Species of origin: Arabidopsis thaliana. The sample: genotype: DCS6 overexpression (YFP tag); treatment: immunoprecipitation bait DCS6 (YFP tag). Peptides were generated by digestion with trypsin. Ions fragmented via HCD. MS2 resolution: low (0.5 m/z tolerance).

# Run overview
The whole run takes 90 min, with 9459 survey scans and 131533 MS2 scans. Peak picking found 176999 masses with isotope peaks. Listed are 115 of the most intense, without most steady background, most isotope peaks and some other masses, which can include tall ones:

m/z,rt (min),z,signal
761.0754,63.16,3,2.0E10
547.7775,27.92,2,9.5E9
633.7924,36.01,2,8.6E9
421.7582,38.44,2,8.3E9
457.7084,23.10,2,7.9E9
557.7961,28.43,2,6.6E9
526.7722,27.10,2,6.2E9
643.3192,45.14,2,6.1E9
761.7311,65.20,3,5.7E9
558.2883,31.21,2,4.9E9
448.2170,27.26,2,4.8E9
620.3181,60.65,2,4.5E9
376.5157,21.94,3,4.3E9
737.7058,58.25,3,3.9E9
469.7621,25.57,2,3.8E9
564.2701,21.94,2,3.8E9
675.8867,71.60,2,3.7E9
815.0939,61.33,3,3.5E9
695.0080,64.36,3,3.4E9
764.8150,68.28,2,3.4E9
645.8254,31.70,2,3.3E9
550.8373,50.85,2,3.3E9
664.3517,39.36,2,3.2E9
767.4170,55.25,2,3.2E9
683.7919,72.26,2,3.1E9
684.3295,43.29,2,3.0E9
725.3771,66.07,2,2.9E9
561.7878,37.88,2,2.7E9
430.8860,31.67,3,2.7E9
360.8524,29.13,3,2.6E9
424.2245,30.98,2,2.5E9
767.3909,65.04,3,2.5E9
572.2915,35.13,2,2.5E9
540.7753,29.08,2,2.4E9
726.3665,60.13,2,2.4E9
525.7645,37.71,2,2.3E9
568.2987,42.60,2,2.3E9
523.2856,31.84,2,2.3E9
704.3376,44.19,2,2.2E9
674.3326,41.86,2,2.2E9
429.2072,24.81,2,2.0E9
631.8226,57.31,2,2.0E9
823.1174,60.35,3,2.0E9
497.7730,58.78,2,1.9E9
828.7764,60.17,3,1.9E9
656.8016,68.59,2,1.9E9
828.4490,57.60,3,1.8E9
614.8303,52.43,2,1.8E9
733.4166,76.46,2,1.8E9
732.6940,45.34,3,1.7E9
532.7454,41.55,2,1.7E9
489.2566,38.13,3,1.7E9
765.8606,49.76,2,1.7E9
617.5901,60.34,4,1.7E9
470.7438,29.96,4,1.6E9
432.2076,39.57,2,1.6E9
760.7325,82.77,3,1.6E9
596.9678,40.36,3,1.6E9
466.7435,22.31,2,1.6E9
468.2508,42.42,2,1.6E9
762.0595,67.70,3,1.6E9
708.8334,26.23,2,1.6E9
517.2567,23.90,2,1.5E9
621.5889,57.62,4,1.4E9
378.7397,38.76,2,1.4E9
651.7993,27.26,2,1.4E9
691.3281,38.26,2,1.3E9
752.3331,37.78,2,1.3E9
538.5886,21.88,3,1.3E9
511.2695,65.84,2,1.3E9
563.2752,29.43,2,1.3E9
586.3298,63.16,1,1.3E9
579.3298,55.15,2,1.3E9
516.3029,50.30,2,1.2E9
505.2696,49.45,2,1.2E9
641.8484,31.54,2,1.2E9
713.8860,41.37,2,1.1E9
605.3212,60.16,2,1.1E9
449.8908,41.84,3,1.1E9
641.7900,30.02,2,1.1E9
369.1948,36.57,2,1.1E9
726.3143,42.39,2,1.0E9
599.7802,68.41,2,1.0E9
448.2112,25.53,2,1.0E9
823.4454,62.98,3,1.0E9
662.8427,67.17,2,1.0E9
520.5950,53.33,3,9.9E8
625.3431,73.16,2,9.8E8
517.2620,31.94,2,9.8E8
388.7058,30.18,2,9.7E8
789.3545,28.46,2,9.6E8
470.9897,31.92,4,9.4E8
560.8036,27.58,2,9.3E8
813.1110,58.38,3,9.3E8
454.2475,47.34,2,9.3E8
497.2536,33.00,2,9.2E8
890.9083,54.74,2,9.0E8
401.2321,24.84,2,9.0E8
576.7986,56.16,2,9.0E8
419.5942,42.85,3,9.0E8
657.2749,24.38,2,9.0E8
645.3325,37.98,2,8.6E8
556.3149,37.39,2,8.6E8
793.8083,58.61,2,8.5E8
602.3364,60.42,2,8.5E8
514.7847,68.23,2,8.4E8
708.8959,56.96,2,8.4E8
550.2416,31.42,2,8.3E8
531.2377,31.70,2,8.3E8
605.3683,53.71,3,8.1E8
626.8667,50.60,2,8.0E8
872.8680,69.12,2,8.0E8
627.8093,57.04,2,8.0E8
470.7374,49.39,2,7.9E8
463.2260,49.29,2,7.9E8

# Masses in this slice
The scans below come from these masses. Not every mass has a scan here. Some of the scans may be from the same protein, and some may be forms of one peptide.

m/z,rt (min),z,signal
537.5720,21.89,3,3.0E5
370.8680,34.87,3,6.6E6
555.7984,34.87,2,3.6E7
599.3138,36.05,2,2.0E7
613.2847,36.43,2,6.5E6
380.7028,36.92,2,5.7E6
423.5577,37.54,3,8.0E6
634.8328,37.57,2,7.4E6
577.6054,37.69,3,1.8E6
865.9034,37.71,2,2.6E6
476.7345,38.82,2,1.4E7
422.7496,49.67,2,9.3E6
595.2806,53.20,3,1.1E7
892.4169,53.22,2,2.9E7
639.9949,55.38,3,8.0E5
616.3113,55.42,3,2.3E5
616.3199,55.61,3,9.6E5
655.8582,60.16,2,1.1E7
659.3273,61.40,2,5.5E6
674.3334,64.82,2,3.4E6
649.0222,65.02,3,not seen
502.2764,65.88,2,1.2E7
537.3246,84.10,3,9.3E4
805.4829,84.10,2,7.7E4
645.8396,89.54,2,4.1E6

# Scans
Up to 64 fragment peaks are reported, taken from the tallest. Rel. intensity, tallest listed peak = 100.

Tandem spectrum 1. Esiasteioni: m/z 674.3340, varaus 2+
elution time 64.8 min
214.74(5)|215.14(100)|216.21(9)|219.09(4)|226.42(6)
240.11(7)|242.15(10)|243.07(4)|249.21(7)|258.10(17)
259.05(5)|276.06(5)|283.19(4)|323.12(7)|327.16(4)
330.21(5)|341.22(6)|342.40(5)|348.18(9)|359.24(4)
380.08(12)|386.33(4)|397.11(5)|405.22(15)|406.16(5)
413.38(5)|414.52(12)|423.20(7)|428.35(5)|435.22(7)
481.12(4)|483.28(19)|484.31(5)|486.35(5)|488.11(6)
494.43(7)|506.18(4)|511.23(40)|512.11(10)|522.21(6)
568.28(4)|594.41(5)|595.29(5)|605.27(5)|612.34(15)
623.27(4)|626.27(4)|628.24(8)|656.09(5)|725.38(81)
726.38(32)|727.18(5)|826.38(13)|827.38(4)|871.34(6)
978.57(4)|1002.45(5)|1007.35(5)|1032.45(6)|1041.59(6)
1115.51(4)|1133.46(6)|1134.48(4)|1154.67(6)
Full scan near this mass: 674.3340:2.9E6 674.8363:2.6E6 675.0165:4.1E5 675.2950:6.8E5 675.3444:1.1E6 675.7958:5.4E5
Assignments:
215.14	y2
628.24	y6
725.38	y7
826.38	y8
276.06	b3
423.20	b4
522.21	b5
623.27	b6
1002.45	b10
1133.46	b11
258.10	b3-H2O
405.22	b4-H2O
605.27	b6-H2O
1115.51	b11-H2O
595.29	a6
726.38	y7 M+1
827.38	y8 M+1
1134.48	b11 M+1
Peptide matches:
#1 SSTFVTPPQGMPV: secure
Protein: Coatomer subunit alpha-2 (At2g21390, Q9SJT9)

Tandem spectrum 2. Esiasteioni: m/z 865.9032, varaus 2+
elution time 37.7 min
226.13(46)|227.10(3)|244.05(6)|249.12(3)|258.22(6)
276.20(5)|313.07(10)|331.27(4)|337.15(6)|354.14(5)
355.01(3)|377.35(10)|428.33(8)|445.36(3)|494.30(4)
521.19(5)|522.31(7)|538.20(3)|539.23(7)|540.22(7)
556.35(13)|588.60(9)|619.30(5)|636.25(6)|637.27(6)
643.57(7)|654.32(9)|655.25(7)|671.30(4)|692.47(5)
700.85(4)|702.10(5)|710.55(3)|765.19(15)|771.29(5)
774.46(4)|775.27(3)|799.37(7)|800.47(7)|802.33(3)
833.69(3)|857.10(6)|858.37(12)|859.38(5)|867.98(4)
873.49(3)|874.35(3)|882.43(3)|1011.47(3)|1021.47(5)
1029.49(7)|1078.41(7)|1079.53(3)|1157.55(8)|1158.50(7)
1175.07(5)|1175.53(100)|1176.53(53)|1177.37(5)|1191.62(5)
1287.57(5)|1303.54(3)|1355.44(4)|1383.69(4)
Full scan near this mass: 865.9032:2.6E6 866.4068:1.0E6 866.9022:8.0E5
Assignments:
276.20	y2
377.35	y3
540.22	y4
654.32	y5
858.37	y7
1021.47	y8
1078.41	y9
1175.53	y10
588.60	y10++
1303.54	y11
700.85	y12++
765.19	y13++
331.27	b3
428.33	b4
556.35	b5
710.55	b7
873.49	b8
1191.62	b11
258.22	y2-H2O
522.31	y4-H2O
1157.55	y10-H2O
1383.69	y12-NH3
313.07	b3-H2O
538.20	b5-H2O
539.23	b5-NH3
859.38	y7 M+1
1079.53	y9 M+1
1176.53	y10 M+1
Peptide matches:
#1 SDKPQPGYGFNYTEK: secure
Protein: hypothetical protein (At1g52510, A0A178W824)

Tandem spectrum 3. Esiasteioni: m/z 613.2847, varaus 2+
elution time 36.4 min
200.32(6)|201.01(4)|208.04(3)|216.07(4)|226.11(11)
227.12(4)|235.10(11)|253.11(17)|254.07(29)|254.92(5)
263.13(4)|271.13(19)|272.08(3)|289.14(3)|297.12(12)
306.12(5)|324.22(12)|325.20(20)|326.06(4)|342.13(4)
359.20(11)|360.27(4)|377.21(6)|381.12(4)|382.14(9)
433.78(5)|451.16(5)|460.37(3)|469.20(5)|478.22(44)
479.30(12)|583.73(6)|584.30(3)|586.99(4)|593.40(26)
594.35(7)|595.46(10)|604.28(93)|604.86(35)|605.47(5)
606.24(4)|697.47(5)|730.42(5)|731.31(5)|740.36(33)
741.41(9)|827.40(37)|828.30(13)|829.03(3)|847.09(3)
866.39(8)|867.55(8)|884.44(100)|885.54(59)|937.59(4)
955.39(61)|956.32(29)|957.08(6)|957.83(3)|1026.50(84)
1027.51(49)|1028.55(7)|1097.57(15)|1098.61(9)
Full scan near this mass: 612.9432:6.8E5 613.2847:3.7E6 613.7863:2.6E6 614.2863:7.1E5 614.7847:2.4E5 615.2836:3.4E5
Assignments:
306.12	y2
377.21	y3
478.22	y4
593.40	y5
740.36	y6
827.40	y7
884.44	y8
955.39	y9
1026.50	y10
1097.57	y11
271.13	b3
342.13	b4
289.14	y2-NH3
359.20	y3-H2O
866.39	y8-H2O
253.11	b3-H2O
254.07	b3-NH3
324.22	b4-H2O
325.20	b4-NH3
381.12	b5-H2O
382.14	b5-NH3
469.20	b6-NH3
730.42	b8-H2O
731.31	b8-NH3
604.28	precursor-H2O++
479.30	y4 M+1
594.35	y5 M+1
741.41	y6 M+1
828.30	y7 M+1
885.54	y8 M+1
956.32	y9 M+1
1027.51	y10 M+1
1098.61	y11 M+1
Peptide matches:
#1 QAAAGSFDTAMR: secure
Protein: Coatomer subunit alpha-2 (At2g21390, Q9SJT9) (or a close relative)

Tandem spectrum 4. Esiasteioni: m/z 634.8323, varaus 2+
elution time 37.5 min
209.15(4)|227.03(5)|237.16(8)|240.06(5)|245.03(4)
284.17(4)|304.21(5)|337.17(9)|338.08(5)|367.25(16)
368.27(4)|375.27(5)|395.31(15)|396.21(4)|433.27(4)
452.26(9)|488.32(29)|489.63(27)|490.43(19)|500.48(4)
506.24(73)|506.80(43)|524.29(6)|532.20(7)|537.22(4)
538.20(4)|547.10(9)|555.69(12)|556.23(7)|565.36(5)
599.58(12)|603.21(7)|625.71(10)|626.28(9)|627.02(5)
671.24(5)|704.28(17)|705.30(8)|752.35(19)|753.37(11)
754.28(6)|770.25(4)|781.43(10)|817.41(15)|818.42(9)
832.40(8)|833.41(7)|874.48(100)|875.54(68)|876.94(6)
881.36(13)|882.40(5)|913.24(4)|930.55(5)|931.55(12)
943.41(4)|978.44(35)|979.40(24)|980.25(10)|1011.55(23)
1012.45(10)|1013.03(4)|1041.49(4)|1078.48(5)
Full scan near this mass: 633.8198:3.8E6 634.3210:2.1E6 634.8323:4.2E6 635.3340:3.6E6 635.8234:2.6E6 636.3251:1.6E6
Assignments:
304.21	y2
375.27	y3
488.32	y4
603.21	y5
704.28	y6
817.41	y7
874.48	y8
1011.55	y9
506.24	y9++
599.58	y11++
395.31	b4
452.26	b5
565.36	b6
781.43	b8
240.06	b3-H2O
367.25	a4
625.71	precursor-H2O++
396.21	b4 M+1
705.30	y6 M+1
818.42	y7 M+1
875.54	y8 M+1
1012.45	y9 M+1
Peptide matches:
#1 ASVHGLTDIAER: secure
Protein: Coatomer subunit alpha-2 (At2g21390, Q9SJT9)

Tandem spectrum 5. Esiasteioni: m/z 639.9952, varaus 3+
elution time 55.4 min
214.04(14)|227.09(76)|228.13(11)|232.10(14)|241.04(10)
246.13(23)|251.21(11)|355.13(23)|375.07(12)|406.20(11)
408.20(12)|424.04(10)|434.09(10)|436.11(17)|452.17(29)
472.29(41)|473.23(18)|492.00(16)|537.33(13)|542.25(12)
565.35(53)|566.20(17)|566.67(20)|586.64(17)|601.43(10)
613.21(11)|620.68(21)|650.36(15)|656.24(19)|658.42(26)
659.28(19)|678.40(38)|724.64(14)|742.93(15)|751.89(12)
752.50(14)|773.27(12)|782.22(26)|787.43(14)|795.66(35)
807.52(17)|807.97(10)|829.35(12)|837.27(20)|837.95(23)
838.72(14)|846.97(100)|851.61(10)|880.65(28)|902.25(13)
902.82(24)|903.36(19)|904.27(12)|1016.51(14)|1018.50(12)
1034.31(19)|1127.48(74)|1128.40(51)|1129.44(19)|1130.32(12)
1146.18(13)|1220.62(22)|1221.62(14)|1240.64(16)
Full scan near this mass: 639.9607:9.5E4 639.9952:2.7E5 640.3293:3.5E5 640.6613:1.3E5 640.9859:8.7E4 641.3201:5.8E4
Assignments:
246.13	y2
375.07	y3
472.29	y4
658.42	y5
773.27	y6
902.25	y7
1127.48	y9
1240.64	y10
620.68	y10++
782.22	y14++
903.36	y16++
227.09	b2
678.40	b7
1016.51	b10
473.23	y4 M+1
1128.40	y9 M+1
Peptide matches:
#1 LIEGAGHLPQEDWPEKV: secure
Protein: hypothetical protein (At1g52510, A0A178W824)

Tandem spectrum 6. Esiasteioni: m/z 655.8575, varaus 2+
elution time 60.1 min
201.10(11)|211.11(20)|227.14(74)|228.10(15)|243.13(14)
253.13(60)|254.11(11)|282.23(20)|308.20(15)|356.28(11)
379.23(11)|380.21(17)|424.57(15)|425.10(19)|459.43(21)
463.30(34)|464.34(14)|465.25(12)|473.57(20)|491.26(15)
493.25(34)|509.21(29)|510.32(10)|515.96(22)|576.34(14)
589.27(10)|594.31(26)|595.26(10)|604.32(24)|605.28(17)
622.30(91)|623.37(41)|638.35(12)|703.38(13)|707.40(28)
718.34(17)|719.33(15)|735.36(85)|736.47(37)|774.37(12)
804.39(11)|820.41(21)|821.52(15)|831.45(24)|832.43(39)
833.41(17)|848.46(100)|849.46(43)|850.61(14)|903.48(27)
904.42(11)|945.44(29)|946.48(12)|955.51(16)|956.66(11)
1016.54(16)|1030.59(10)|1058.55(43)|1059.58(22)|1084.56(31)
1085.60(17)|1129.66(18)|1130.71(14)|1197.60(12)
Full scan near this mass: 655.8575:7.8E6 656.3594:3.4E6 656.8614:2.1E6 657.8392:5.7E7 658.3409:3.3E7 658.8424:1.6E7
Assignments:
253.13	y2
463.30	y4
576.34	y5
955.51	y9
1084.56	y10
1197.60	y11
227.14	b2
356.28	b3
735.36	b7
848.46	b8
945.44	b9
1058.55	b10
1129.66	b11
718.34	b7-NH3
831.45	b8-NH3
707.40	a7
820.41	a8
1030.59	a10
464.34	y4 M+1
736.47	b7 M+1
849.46	b8 M+1
946.48	b9 M+1
956.66	y9 M+1
1059.58	b10 M+1
1085.60	y10 M+1
1130.71	b11 M+1
Peptide matches:
#1 ILENAGHLPLAY: secure
Protein: Coatomer subunit alpha-2 (At2g21390, Q9SJT9) (or a close relative)

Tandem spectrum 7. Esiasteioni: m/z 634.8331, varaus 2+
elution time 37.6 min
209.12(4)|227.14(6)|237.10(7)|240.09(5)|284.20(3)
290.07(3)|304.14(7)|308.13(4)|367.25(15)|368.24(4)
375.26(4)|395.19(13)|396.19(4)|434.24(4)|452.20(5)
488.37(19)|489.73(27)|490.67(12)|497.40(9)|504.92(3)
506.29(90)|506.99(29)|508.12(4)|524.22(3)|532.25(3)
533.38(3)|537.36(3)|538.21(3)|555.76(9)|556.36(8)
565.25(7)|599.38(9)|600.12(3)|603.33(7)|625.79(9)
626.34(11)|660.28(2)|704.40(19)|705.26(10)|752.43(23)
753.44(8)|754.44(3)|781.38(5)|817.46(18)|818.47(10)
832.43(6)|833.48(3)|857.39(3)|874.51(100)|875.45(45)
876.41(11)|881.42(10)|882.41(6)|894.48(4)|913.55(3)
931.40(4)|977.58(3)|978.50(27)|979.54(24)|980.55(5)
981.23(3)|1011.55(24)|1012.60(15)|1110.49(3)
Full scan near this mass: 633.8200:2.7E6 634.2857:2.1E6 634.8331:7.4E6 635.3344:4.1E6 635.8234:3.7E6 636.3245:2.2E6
The same precursor as scan 4 and at about the same time. Shared peaks include that scan's y4, y5, y6, y7, y8, y9, y9++ and y11++.
Assignments:
304.14	y2
375.26	y3
488.37	y4
603.33	y5
704.40	y6
817.46	y7
874.51	y8
1011.55	y9
506.29	y9++
555.76	y10++
599.38	y11++
395.19	b4
452.20	b5
565.25	b6
781.38	b8
894.48	b9
857.39	y8-NH3
497.40	y9-H2O++
240.09	b3-H2O
434.24	b5-H2O
367.25	a4
537.36	a6
625.79	precursor-H2O++
396.19	b4 M+1
705.26	y6 M+1
818.47	y7 M+1
875.45	y8 M+1
1012.60	y9 M+1
Peptide matches:
#1 ASVHGLTDIAER: secure
Protein: Coatomer subunit alpha-2 (At2g21390, Q9SJT9)

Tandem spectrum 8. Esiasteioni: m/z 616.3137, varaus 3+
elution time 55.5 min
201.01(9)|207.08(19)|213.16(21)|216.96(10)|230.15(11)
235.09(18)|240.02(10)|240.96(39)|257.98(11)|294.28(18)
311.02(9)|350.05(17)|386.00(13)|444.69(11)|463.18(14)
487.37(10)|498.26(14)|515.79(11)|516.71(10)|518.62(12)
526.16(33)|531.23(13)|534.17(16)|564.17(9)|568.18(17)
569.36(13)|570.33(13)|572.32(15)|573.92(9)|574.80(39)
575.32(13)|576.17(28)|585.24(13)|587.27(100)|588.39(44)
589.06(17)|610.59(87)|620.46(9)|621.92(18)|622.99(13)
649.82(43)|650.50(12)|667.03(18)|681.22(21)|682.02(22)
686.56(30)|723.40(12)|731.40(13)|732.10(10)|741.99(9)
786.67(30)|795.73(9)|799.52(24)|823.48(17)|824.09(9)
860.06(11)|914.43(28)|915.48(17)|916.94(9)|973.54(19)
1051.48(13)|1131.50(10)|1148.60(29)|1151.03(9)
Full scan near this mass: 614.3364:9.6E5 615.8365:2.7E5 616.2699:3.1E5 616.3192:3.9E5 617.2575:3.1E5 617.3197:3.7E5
Assignments:
587.27	y5
799.52	y7
914.43	y8
1051.48	y9
526.16	y9++
1148.60	y10
574.80	y10++
667.03	y12++
731.40	y13++
795.73	y14++
860.06	y15++
515.79	b9-H2O++
572.32	b10-H2O++
621.92	b11-H2O++
230.15	a2
610.59	precursor-H2O+++
588.39	y5 M+1
Peptide matches:
#1 QEQEALPHDLVPSLDR: secure
Protein: Malonyl-CoA:anthocyanidin 5-O-glucoside-6''-O-malonyltransferase (5MAT, Q9LJB4)

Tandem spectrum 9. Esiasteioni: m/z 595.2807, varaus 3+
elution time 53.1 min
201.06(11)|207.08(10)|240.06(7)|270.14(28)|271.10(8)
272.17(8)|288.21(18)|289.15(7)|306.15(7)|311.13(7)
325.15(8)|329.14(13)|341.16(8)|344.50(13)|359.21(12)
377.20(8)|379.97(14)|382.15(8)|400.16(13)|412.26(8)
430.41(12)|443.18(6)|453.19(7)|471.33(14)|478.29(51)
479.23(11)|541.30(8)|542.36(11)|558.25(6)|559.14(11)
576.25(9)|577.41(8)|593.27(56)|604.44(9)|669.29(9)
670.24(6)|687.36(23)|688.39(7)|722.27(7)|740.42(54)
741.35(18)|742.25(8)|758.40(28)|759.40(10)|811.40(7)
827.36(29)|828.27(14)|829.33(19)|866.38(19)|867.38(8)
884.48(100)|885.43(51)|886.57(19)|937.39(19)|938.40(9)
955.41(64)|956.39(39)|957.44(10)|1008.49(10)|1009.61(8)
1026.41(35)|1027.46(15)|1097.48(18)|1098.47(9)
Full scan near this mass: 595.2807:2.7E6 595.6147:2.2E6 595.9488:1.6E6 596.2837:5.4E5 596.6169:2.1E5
Relative to scan 3, the neutral mass is about 558.27 Da heavier. Shared peaks include scan 3's y4, y5, y6, y7, y8, y9, y10 and y11. Shifted by that mass: that scan's b3 to 829.33 (b9 here).
Assignments:
306.15	y2
377.20	y3
478.29	y4
593.27	y5
740.42	y6
827.36	y7
884.48	y8
955.41	y9
1026.41	y10
1097.48	y11
288.21	b3
359.21	b4
559.14	b6
687.36	b7
758.40	b8
829.33	b9
576.25	y5-NH3
722.27	y6-H2O
866.38	y8-H2O
937.39	y9-H2O
1008.49	y10-H2O
604.44	y12-H2O++
270.14	b3-H2O
341.16	b4-H2O
412.26	b5-H2O
541.30	b6-H2O
811.40	b9-H2O
688.39	b7 M+1
759.40	b8 M+1
828.27	y7 M+1
885.43	y8 M+1
938.40	y9-H2O M+1
956.39	y9 M+1
1009.61	y10-H2O M+1
1027.46	y10 M+1
1098.47	y11 M+1
Peptide matches:
#1 SSLAAEQAAAGSFDTAMR: secure
Protein: Coatomer subunit alpha-2 (At2g21390, Q9SJT9) (or a close relative)

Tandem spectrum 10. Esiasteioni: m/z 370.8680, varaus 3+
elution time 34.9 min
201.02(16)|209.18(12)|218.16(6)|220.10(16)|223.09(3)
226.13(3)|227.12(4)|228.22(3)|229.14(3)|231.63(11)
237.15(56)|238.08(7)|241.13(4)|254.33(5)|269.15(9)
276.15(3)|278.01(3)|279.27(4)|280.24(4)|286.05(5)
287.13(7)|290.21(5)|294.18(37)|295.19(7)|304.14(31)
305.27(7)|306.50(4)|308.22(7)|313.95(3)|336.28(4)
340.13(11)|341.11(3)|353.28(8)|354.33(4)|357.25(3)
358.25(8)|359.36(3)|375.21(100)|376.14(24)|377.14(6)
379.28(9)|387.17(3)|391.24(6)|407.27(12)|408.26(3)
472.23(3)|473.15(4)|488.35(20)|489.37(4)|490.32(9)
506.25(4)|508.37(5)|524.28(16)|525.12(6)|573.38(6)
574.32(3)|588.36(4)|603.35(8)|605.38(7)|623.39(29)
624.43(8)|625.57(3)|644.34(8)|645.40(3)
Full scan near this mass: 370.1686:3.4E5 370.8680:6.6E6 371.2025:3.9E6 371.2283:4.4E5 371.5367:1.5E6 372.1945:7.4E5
Compared with scan 4, this peptide measures about 158.07 Da lighter. Shared peaks include scan 4's y2, y3, y4 and y5. Shifted by that mass: scan 4's b4 to 237.15 (b2 here), b5 to 294.18 (b3 here), b6 to 407.27 (b4 here), b8 to 623.39 (b6 here).
Assignments:
304.14	y2
375.21	y3
488.35	y4
603.35	y5
237.15	b2
294.18	b3
407.27	b4
508.37	b5
623.39	b6
357.25	y3-H2O
490.32	b5-H2O
209.18	a2
379.28	a4
376.14	y3 M+1
408.26	b4 M+1
489.37	y4 M+1
624.43	b6 M+1
Peptide matches:
#1 VHGLTDIAER: secure
Protein: Coatomer subunit alpha-2 (At2g21390, Q9SJT9)

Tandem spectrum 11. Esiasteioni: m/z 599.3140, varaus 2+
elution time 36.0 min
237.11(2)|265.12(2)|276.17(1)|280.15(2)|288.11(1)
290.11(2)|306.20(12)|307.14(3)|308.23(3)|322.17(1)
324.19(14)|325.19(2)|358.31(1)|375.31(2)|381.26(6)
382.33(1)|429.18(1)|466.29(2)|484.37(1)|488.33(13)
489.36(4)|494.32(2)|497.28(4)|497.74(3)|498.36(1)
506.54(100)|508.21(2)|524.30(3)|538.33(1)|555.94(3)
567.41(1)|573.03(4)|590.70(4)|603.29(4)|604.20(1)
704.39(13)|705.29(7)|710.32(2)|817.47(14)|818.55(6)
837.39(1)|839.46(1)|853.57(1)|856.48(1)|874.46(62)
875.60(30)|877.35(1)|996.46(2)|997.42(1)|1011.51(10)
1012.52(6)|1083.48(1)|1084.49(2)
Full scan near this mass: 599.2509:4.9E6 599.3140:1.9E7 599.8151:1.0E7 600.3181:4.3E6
Relative to scan 4, the neutral mass is about 71.04 Da lighter. The peaks in common include that scan's y4, y5, y6, y7, y8, y9 and y9++. Shifted by that mass: that scan's b4 to 324.19 (b3 here), b5 to 381.26 (b4 here), b8 to 710.32 (b7 here).
Assignments:
488.33	y4
603.29	y5
704.39	y6
817.47	y7
874.46	y8
1011.51	y9
506.54	y9++
555.94	y10++
324.19	b3
381.26	b4
710.32	b7
497.28	y9-H2O++
306.20	b3-H2O
382.33	b4 M+1
489.36	y4 M+1
604.20	y5 M+1
705.29	y6 M+1
818.55	y7 M+1
875.60	y8 M+1
1012.52	y9 M+1
Peptide matches:
#1 SVHGLTDIAER: secure
Protein: Coatomer subunit alpha-2 (At2g21390, Q9SJT9)

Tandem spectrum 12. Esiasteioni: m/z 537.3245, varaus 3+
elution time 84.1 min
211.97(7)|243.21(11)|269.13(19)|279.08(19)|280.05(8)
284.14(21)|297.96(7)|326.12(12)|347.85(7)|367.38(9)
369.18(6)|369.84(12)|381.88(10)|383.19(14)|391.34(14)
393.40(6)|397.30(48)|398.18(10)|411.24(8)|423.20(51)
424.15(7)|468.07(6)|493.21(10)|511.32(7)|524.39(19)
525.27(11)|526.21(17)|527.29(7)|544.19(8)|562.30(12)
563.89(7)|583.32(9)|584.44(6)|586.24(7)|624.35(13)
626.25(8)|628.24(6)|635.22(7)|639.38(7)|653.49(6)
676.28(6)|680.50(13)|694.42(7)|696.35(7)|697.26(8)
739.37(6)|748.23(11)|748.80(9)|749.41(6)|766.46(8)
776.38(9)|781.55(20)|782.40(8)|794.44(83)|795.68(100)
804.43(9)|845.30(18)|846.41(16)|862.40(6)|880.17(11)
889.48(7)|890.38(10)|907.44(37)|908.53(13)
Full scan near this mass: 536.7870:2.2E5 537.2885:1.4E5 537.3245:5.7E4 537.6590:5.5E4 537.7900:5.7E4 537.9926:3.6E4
Assignments:
635.22	y5
748.23	y6
845.30	y7
423.20	y7++
748.80	y14++
411.24	b4
524.39	b5
694.42	b7
862.40	b9
626.25	b12++
383.19	b8++ or a4
Peptide matches:
#1 LPLSLIGAPLEM(ox)VLK: probable
Protein: NAD(P)-binding Rossmann-fold superfamily protein (At5g15910, Q949S7)

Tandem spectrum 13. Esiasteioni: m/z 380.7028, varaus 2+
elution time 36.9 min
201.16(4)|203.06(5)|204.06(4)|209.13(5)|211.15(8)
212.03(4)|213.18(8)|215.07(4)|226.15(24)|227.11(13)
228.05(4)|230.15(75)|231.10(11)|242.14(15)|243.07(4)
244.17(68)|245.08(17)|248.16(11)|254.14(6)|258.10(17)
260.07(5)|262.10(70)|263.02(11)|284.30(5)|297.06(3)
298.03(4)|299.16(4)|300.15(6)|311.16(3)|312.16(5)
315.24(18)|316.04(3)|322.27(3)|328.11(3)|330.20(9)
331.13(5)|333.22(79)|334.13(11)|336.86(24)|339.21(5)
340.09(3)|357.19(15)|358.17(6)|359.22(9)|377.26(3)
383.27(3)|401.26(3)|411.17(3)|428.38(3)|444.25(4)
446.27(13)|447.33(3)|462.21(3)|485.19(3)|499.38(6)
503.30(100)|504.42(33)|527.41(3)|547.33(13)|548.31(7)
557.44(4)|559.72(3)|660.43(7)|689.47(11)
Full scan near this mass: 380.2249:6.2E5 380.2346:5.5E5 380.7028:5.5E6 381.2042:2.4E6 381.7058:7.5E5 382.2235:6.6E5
Assignments:
262.10	y2
333.22	y3
446.27	y4
503.30	y5
689.47	y6
258.10	b2
315.24	b3
499.38	b5
244.17	y2-H2O
297.06	b3-H2O
230.15	a2
447.33	y4 M+1
504.42	y5 M+1
Peptide matches:
#1 AWGIADK: secure
Protein: hypothetical protein (At1g52510, A0A178W824)

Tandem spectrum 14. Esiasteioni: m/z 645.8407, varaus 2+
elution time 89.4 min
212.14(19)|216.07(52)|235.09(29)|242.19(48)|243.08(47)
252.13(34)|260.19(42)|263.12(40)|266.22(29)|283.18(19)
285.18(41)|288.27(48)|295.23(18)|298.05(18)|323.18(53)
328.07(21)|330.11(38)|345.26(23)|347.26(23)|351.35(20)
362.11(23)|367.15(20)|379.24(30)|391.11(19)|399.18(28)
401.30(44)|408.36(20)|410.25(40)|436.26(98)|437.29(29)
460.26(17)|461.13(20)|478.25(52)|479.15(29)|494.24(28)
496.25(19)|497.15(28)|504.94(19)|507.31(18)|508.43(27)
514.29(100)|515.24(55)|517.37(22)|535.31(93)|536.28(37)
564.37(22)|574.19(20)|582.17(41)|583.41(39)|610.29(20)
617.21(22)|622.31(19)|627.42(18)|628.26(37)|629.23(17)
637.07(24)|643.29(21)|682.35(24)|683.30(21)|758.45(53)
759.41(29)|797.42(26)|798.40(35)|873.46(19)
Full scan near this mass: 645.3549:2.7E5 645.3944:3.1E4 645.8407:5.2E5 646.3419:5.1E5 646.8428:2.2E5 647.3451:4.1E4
Assignments:
260.19	y2
347.26	y3
494.24	y4
252.13	b3
323.18	b4
436.26	b5
535.31	b6
682.35	b7
797.42	b8
242.19	y2-H2O
517.37	b6-H2O
295.23	a4
408.36	a5
637.07	precursor-H2O++
437.29	b5 M+1
536.28	b6 M+1
Peptide matches:
#1 GPPALVFDFSQL: secure
Protein: Coatomer subunit alpha-2 (At2g21390, Q9SJT9)

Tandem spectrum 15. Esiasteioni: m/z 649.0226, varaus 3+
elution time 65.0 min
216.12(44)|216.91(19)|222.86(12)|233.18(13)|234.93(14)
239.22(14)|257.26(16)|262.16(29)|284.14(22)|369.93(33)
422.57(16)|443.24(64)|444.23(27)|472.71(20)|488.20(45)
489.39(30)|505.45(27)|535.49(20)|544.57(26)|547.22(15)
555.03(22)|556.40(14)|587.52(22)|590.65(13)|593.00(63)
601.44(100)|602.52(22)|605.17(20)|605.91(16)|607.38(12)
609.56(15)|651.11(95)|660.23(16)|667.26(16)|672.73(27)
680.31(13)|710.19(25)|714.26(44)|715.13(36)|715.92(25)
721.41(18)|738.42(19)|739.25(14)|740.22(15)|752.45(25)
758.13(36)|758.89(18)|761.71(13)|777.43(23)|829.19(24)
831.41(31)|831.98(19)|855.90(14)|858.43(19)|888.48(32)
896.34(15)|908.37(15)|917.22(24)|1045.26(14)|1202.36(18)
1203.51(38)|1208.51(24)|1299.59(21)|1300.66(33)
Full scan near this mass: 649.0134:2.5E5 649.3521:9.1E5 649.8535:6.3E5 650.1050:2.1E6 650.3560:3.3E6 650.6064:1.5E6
Assignments:
262.16	y2
488.20	y4
601.44	y5
738.42	y6
369.93	y6++
544.57	y9++
1299.59	y11
714.26	y12++
758.13	y13++
831.41	y14++
284.14	b3
858.43	b8
672.73	b12++
535.49	y9-H2O++
602.52	y5 M+1
Peptide matches:
#1 GLLFSKPDSDFHLIISR: secure
Protein: HXXXD-type acyl-transferase family protein (At3g50270, A0A384L9F6)

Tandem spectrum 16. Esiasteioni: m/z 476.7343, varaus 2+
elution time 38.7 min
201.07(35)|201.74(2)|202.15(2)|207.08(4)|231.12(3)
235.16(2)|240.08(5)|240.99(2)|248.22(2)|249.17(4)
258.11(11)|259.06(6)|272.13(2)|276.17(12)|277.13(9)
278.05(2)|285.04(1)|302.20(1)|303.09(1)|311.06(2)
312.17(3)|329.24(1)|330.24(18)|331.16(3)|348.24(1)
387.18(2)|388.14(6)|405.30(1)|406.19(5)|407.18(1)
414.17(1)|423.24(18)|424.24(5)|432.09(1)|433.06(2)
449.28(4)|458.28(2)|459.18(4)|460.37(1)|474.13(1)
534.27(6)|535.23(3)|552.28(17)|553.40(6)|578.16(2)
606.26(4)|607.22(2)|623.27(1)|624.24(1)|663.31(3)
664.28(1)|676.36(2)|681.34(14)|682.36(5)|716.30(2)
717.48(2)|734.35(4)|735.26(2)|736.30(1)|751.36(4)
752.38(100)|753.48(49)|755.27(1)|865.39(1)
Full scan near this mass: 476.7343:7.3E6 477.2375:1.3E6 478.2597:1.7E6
Assignments:
276.17	y2
423.24	y3
552.28	y4
681.34	y5
752.38	y6
201.07	b2
272.13	b3
258.11	y2-H2O
406.19	y3-NH3
534.27	y4-H2O
663.31	y5-H2O
734.35	y6-H2O
407.18	y3-NH3 M+1
424.24	y3 M+1
553.40	y4 M+1
682.36	y5 M+1
735.26	y6-H2O M+1
753.48	y6 M+1
Peptide matches:
#1 SIAEEFEK: secure
Protein: hypothetical protein (At1g52510, A0A178W824)

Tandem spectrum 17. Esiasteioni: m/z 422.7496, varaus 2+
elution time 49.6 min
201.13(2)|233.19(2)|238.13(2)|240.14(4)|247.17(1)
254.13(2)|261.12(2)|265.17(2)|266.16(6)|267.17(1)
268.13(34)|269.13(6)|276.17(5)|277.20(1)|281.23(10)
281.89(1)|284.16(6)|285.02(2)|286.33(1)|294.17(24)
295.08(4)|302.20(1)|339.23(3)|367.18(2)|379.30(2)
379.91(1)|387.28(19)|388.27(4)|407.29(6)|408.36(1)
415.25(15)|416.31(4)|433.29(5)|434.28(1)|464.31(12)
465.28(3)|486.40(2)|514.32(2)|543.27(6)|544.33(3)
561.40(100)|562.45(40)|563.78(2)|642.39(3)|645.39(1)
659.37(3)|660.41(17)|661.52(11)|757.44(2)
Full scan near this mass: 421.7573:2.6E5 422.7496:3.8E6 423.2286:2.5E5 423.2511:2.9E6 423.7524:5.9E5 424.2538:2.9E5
Assignments:
294.17	y2
407.29	y3
464.31	y4
561.40	y5
281.23	y5++
660.41	y6
757.44	y7
379.30	y7++
284.16	b3
276.17	y2-H2O
642.39	y6-H2O
266.16	b3-H2O
408.36	y3 M+1
465.28	y4 M+1
562.45	y5 M+1
Peptide matches:
#1 SPVPGLFK: secure
Protein: hypothetical protein (At1g52510, A0A178W824)

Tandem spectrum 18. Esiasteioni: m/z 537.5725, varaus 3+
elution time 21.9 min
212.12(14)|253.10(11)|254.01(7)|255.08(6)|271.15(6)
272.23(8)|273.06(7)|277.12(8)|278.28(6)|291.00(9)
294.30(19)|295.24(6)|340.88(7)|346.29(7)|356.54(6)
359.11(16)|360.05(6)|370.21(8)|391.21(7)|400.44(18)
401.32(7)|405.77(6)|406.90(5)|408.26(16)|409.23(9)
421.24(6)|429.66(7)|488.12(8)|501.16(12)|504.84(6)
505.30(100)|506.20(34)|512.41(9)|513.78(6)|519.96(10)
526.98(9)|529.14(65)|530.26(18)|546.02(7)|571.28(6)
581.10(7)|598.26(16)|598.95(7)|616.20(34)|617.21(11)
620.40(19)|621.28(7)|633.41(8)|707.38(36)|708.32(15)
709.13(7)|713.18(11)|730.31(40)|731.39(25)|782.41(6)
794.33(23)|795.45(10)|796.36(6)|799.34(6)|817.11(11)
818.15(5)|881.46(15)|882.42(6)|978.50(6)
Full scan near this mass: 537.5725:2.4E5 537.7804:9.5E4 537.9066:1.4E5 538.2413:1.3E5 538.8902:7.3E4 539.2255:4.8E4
Assignments:
294.30	y2
408.26	y3
505.30	y4
253.10	y4++
620.40	y5
707.38	y6
794.33	y7
881.46	y8
272.23	b2
529.14	b4
616.20	b5
730.31	b6
277.12	y2-NH3
391.21	y3-NH3
598.26	b5-H2O
799.34	b7-H2O
400.44	b7-H2O++ or b3
506.20	y4 M+1
530.26	b4 M+1
617.21	b5 M+1
621.28	y5 M+1
708.32	y6 M+1
795.45	y7 M+1
882.42	y8 M+1
Peptide matches:
#1 DRQESNSSSDPNFK: secure
Protein: SMP-LTD domain-containing protein (At1g73200, A0A5S9WTY4)

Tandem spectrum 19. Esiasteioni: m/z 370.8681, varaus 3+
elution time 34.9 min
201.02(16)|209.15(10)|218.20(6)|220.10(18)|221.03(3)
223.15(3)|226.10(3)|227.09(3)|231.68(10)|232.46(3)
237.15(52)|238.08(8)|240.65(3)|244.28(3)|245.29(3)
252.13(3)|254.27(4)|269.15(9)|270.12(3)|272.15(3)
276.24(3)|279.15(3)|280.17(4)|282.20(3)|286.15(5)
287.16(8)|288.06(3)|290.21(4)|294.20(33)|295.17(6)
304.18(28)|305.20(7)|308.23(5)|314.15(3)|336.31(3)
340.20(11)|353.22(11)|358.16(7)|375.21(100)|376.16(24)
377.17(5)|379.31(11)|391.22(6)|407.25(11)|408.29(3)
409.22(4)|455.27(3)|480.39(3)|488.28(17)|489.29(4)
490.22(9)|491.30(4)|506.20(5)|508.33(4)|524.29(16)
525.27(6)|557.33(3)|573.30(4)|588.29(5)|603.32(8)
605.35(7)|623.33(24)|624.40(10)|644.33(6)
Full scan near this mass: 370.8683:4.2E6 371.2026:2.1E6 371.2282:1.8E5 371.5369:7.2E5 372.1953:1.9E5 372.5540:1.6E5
Same precursor as scan 10 and at about the same time. Shared peaks include that scan's b3, b4, b5, b6, y2, y3, y4 and y5.
Assignments:
304.18	y2
375.21	y3
488.28	y4
603.32	y5
237.15	b2
294.20	b3
407.25	b4
508.33	b5
623.33	b6
286.15	y2-H2O
209.15	a2
376.16	y3 M+1
408.29	b4 M+1
489.29	y4 M+1
624.40	b6 M+1
Peptide matches:
#1 VHGLTDIAER: secure
Protein: Coatomer subunit alpha-2 (At2g21390, Q9SJT9)

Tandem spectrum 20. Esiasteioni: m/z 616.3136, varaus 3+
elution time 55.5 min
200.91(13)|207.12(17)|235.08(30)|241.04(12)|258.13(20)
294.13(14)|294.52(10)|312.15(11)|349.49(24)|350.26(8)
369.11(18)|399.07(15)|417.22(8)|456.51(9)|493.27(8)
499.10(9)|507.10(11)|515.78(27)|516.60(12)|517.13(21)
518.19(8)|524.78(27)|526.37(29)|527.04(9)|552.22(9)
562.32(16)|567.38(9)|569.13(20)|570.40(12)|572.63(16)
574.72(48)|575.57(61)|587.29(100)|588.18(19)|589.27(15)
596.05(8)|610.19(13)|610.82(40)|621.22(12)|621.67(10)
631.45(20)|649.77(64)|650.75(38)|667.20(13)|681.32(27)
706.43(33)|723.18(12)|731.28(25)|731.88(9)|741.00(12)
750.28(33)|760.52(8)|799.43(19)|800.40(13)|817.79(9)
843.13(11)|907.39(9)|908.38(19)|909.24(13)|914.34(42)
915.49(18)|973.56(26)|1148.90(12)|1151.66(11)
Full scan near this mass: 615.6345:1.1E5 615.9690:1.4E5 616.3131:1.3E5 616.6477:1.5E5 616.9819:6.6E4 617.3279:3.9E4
Same precursor as scan 8 and at about the same time. Shared peaks include that scan's y5, y7, y8, y9++, y10++, y12++ and y13++.
Assignments:
587.29	y5
799.43	y7
914.34	y8
526.37	y9++
574.72	y10++
631.45	y11++
667.20	y12++
731.28	y13++
258.13	b2
524.78	b9++
241.04	b2-NH3
369.11	b3-NH3
681.32	b6-H2O
515.78	b9-H2O++
569.13	b5-NH3 or y5-H2O
588.18	y5 M+1
915.49	y8 M+1
Peptide matches:
#1 QEQEALPHDLVPSLDR: secure
Protein: Malonyl-CoA:anthocyanidin 5-O-glucoside-6''-O-malonyltransferase (5MAT, Q9LJB4)

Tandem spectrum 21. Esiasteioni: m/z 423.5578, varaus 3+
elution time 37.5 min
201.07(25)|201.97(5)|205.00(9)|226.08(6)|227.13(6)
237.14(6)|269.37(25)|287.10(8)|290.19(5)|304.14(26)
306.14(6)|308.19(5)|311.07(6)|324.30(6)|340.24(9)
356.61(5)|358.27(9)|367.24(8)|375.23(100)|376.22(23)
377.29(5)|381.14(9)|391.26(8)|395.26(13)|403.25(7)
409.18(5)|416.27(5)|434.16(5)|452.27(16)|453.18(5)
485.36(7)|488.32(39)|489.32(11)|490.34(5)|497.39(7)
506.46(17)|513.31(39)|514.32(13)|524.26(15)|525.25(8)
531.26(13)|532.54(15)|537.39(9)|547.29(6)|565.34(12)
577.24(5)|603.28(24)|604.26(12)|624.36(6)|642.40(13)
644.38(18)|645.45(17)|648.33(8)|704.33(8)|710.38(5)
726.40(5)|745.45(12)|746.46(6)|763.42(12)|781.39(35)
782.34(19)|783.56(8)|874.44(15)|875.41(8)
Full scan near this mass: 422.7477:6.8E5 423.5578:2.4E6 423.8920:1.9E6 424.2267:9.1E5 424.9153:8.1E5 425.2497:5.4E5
Same neutral mass as scan 7, at another charge and at about the same time. Recurring here: that scan's b8, y2, y3, y4, y5, y6, y8 and y9++.
Assignments:
304.14	y2
375.23	y3
488.32	y4
603.28	y5
704.33	y6
409.18	y7++
874.44	y8
506.46	y9++
395.26	b4
452.27	b5
565.34	b6
781.39	b8
391.26	b8++
648.33	b7-H2O
763.42	b8-H2O
367.24	a4
376.22	y3 M+1
453.18	b5 M+1
489.32	y4 M+1
604.26	y5 M+1
782.34	b8 M+1
875.41	y8 M+1
Peptide matches:
#1 ASVHGLTDIAER: secure
Protein: Coatomer subunit alpha-2 (At2g21390, Q9SJT9)

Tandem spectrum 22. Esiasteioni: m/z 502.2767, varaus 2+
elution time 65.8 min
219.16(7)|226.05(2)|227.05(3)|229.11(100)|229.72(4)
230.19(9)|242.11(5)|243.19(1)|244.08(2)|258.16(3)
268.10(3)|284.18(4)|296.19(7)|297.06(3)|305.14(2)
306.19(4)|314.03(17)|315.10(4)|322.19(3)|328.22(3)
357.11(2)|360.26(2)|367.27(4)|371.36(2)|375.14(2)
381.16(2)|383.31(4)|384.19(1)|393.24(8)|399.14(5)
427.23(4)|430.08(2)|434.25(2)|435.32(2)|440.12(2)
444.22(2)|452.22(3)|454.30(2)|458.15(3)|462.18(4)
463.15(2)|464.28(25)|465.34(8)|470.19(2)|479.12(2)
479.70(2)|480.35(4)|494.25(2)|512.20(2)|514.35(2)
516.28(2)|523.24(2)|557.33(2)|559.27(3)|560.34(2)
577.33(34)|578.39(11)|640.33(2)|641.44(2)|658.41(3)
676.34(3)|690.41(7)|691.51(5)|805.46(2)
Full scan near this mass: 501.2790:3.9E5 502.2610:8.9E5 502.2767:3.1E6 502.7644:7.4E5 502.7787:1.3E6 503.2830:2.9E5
Assignments:
229.11	y2
328.22	y3
427.23	y4
219.16	b2
306.19	b3
393.24	b4
480.35	b5
577.33	b6
676.34	b7
375.14	b4-H2O
462.18	b5-H2O
559.27	b6-H2O
658.41	b7-H2O
452.22	a5
578.39	b6 M+1
Peptide matches:
#1 AFSSSPVVPL: secure
Protein: Coatomer subunit alpha-2 (At2g21390, Q9SJT9)

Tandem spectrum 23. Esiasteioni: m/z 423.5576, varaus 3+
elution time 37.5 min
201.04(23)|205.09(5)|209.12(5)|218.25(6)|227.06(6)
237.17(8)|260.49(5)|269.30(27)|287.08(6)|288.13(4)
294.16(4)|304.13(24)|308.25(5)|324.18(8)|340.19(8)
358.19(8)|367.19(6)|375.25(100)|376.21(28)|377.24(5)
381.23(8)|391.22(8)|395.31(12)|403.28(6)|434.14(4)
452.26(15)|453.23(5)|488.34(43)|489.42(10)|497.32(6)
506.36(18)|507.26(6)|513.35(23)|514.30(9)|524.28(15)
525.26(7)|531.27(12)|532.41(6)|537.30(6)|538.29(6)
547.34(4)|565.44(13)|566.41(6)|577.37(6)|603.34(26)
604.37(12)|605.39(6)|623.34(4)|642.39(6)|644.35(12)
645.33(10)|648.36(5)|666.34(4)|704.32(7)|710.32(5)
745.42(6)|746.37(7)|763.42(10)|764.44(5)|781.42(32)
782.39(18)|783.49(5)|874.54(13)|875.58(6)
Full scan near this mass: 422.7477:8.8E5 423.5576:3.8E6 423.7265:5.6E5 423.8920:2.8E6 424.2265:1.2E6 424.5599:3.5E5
Same precursor as scan 21 and at about the same time. The peaks in common include that scan's b8++, y2, y3, y4, y5, y6, y8 and y9++.
Assignments:
304.13	y2
375.25	y3
488.34	y4
603.34	y5
704.32	y6
874.54	y8
506.36	y9++
395.31	b4
452.26	b5
565.44	b6
666.34	b7
781.42	b8
391.22	b8++
358.19	y3-NH3
648.36	b7-H2O
763.42	b8-H2O
376.21	y3 M+1
453.23	b5 M+1
489.42	y4 M+1
566.41	b6 M+1
604.37	y5 M+1
764.44	b8-H2O M+1
782.39	b8 M+1
875.58	y8 M+1
Peptide matches:
#1 ASVHGLTDIAER: secure
Protein: Coatomer subunit alpha-2 (At2g21390, Q9SJT9)

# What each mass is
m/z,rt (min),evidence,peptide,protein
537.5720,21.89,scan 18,DRQESNSSSDPNFK,SMP-LTD domain-containing protein (A0A5S9WTY4)
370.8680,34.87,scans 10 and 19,VHGLTDIAER,At2g21390
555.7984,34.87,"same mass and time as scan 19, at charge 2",VHGLTDIAER,At2g21390
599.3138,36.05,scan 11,SVHGLTDIAER,At2g21390
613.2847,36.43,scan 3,QAAAGSFDTAMR,At2g21390 (or a close relative)
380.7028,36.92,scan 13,AWGIADK,hypothetical protein (A0A178W824)
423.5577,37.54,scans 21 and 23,ASVHGLTDIAER,At2g21390
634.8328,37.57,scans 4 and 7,ASVHGLTDIAER,At2g21390
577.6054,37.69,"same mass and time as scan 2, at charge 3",SDKPQPGYGFNYTEK,hypothetical protein (A0A178W824)
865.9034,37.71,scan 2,SDKPQPGYGFNYTEK,hypothetical protein (A0A178W824)
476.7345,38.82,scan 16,SIAEEFEK,hypothetical protein (A0A178W824)
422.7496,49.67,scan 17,SPVPGLFK,hypothetical protein (A0A178W824)
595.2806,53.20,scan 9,SSLAAEQAAAGSFDTAMR,At2g21390 (or a close relative)
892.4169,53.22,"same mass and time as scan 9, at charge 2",SSLAAEQAAAGSFDTAMR,At2g21390 (or a close relative)
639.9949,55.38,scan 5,LIEGAGHLPQEDWPEKV,hypothetical protein (A0A178W824)
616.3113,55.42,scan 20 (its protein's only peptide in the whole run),QEQEALPHDLVPSLDR,5MAT (rests on one peptide)
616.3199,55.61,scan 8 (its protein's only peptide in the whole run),QEQEALPHDLVPSLDR,5MAT (rests on one peptide)
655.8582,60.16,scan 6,ILENAGHLPLAY,At2g21390 (or a close relative)
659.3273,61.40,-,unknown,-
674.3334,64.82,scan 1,SSTFVTPPQGMPV,At2g21390
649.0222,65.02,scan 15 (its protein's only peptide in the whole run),GLLFSKPDSDFHLIISR,HXXXD-type acyl-transferase family protein (A0A384L9F6) (rests on one peptide)
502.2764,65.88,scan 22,AFSSSPVVPL,At2g21390
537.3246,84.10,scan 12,LPLSLIGAPLEM(ox)VLK,NAD(P)-binding Rossmann-fold superfamily protein (Q949S7)
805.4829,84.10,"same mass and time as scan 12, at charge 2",LPLSLIGAPLEM(ox)VLK,NAD(P)-binding Rossmann-fold superfamily protein (Q949S7)
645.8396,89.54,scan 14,GPPALVFDFSQL,At2g21390

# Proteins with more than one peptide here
- Scans 1, 3, 4, 6, 7, 9, 10, 11, 14, 19, 21, 22 and 23: 9 peptides of Coatomer subunit alpha-2 (At2g21390, Q9SJT9). These scans cover residues 750-761, 764-775, 899-911, 919-936, 967-976 and 992-1003 of its 1218 residues. 3 of the peptides could also come from a close relative.
- Scans 2, 5, 13, 16 and 17: 5 peptides of hypothetical protein (At1g52510, A0A178W824). These scans cover residues 166-180, 237-244, 328-334, 339-346 and 356-372 of its 380 residues.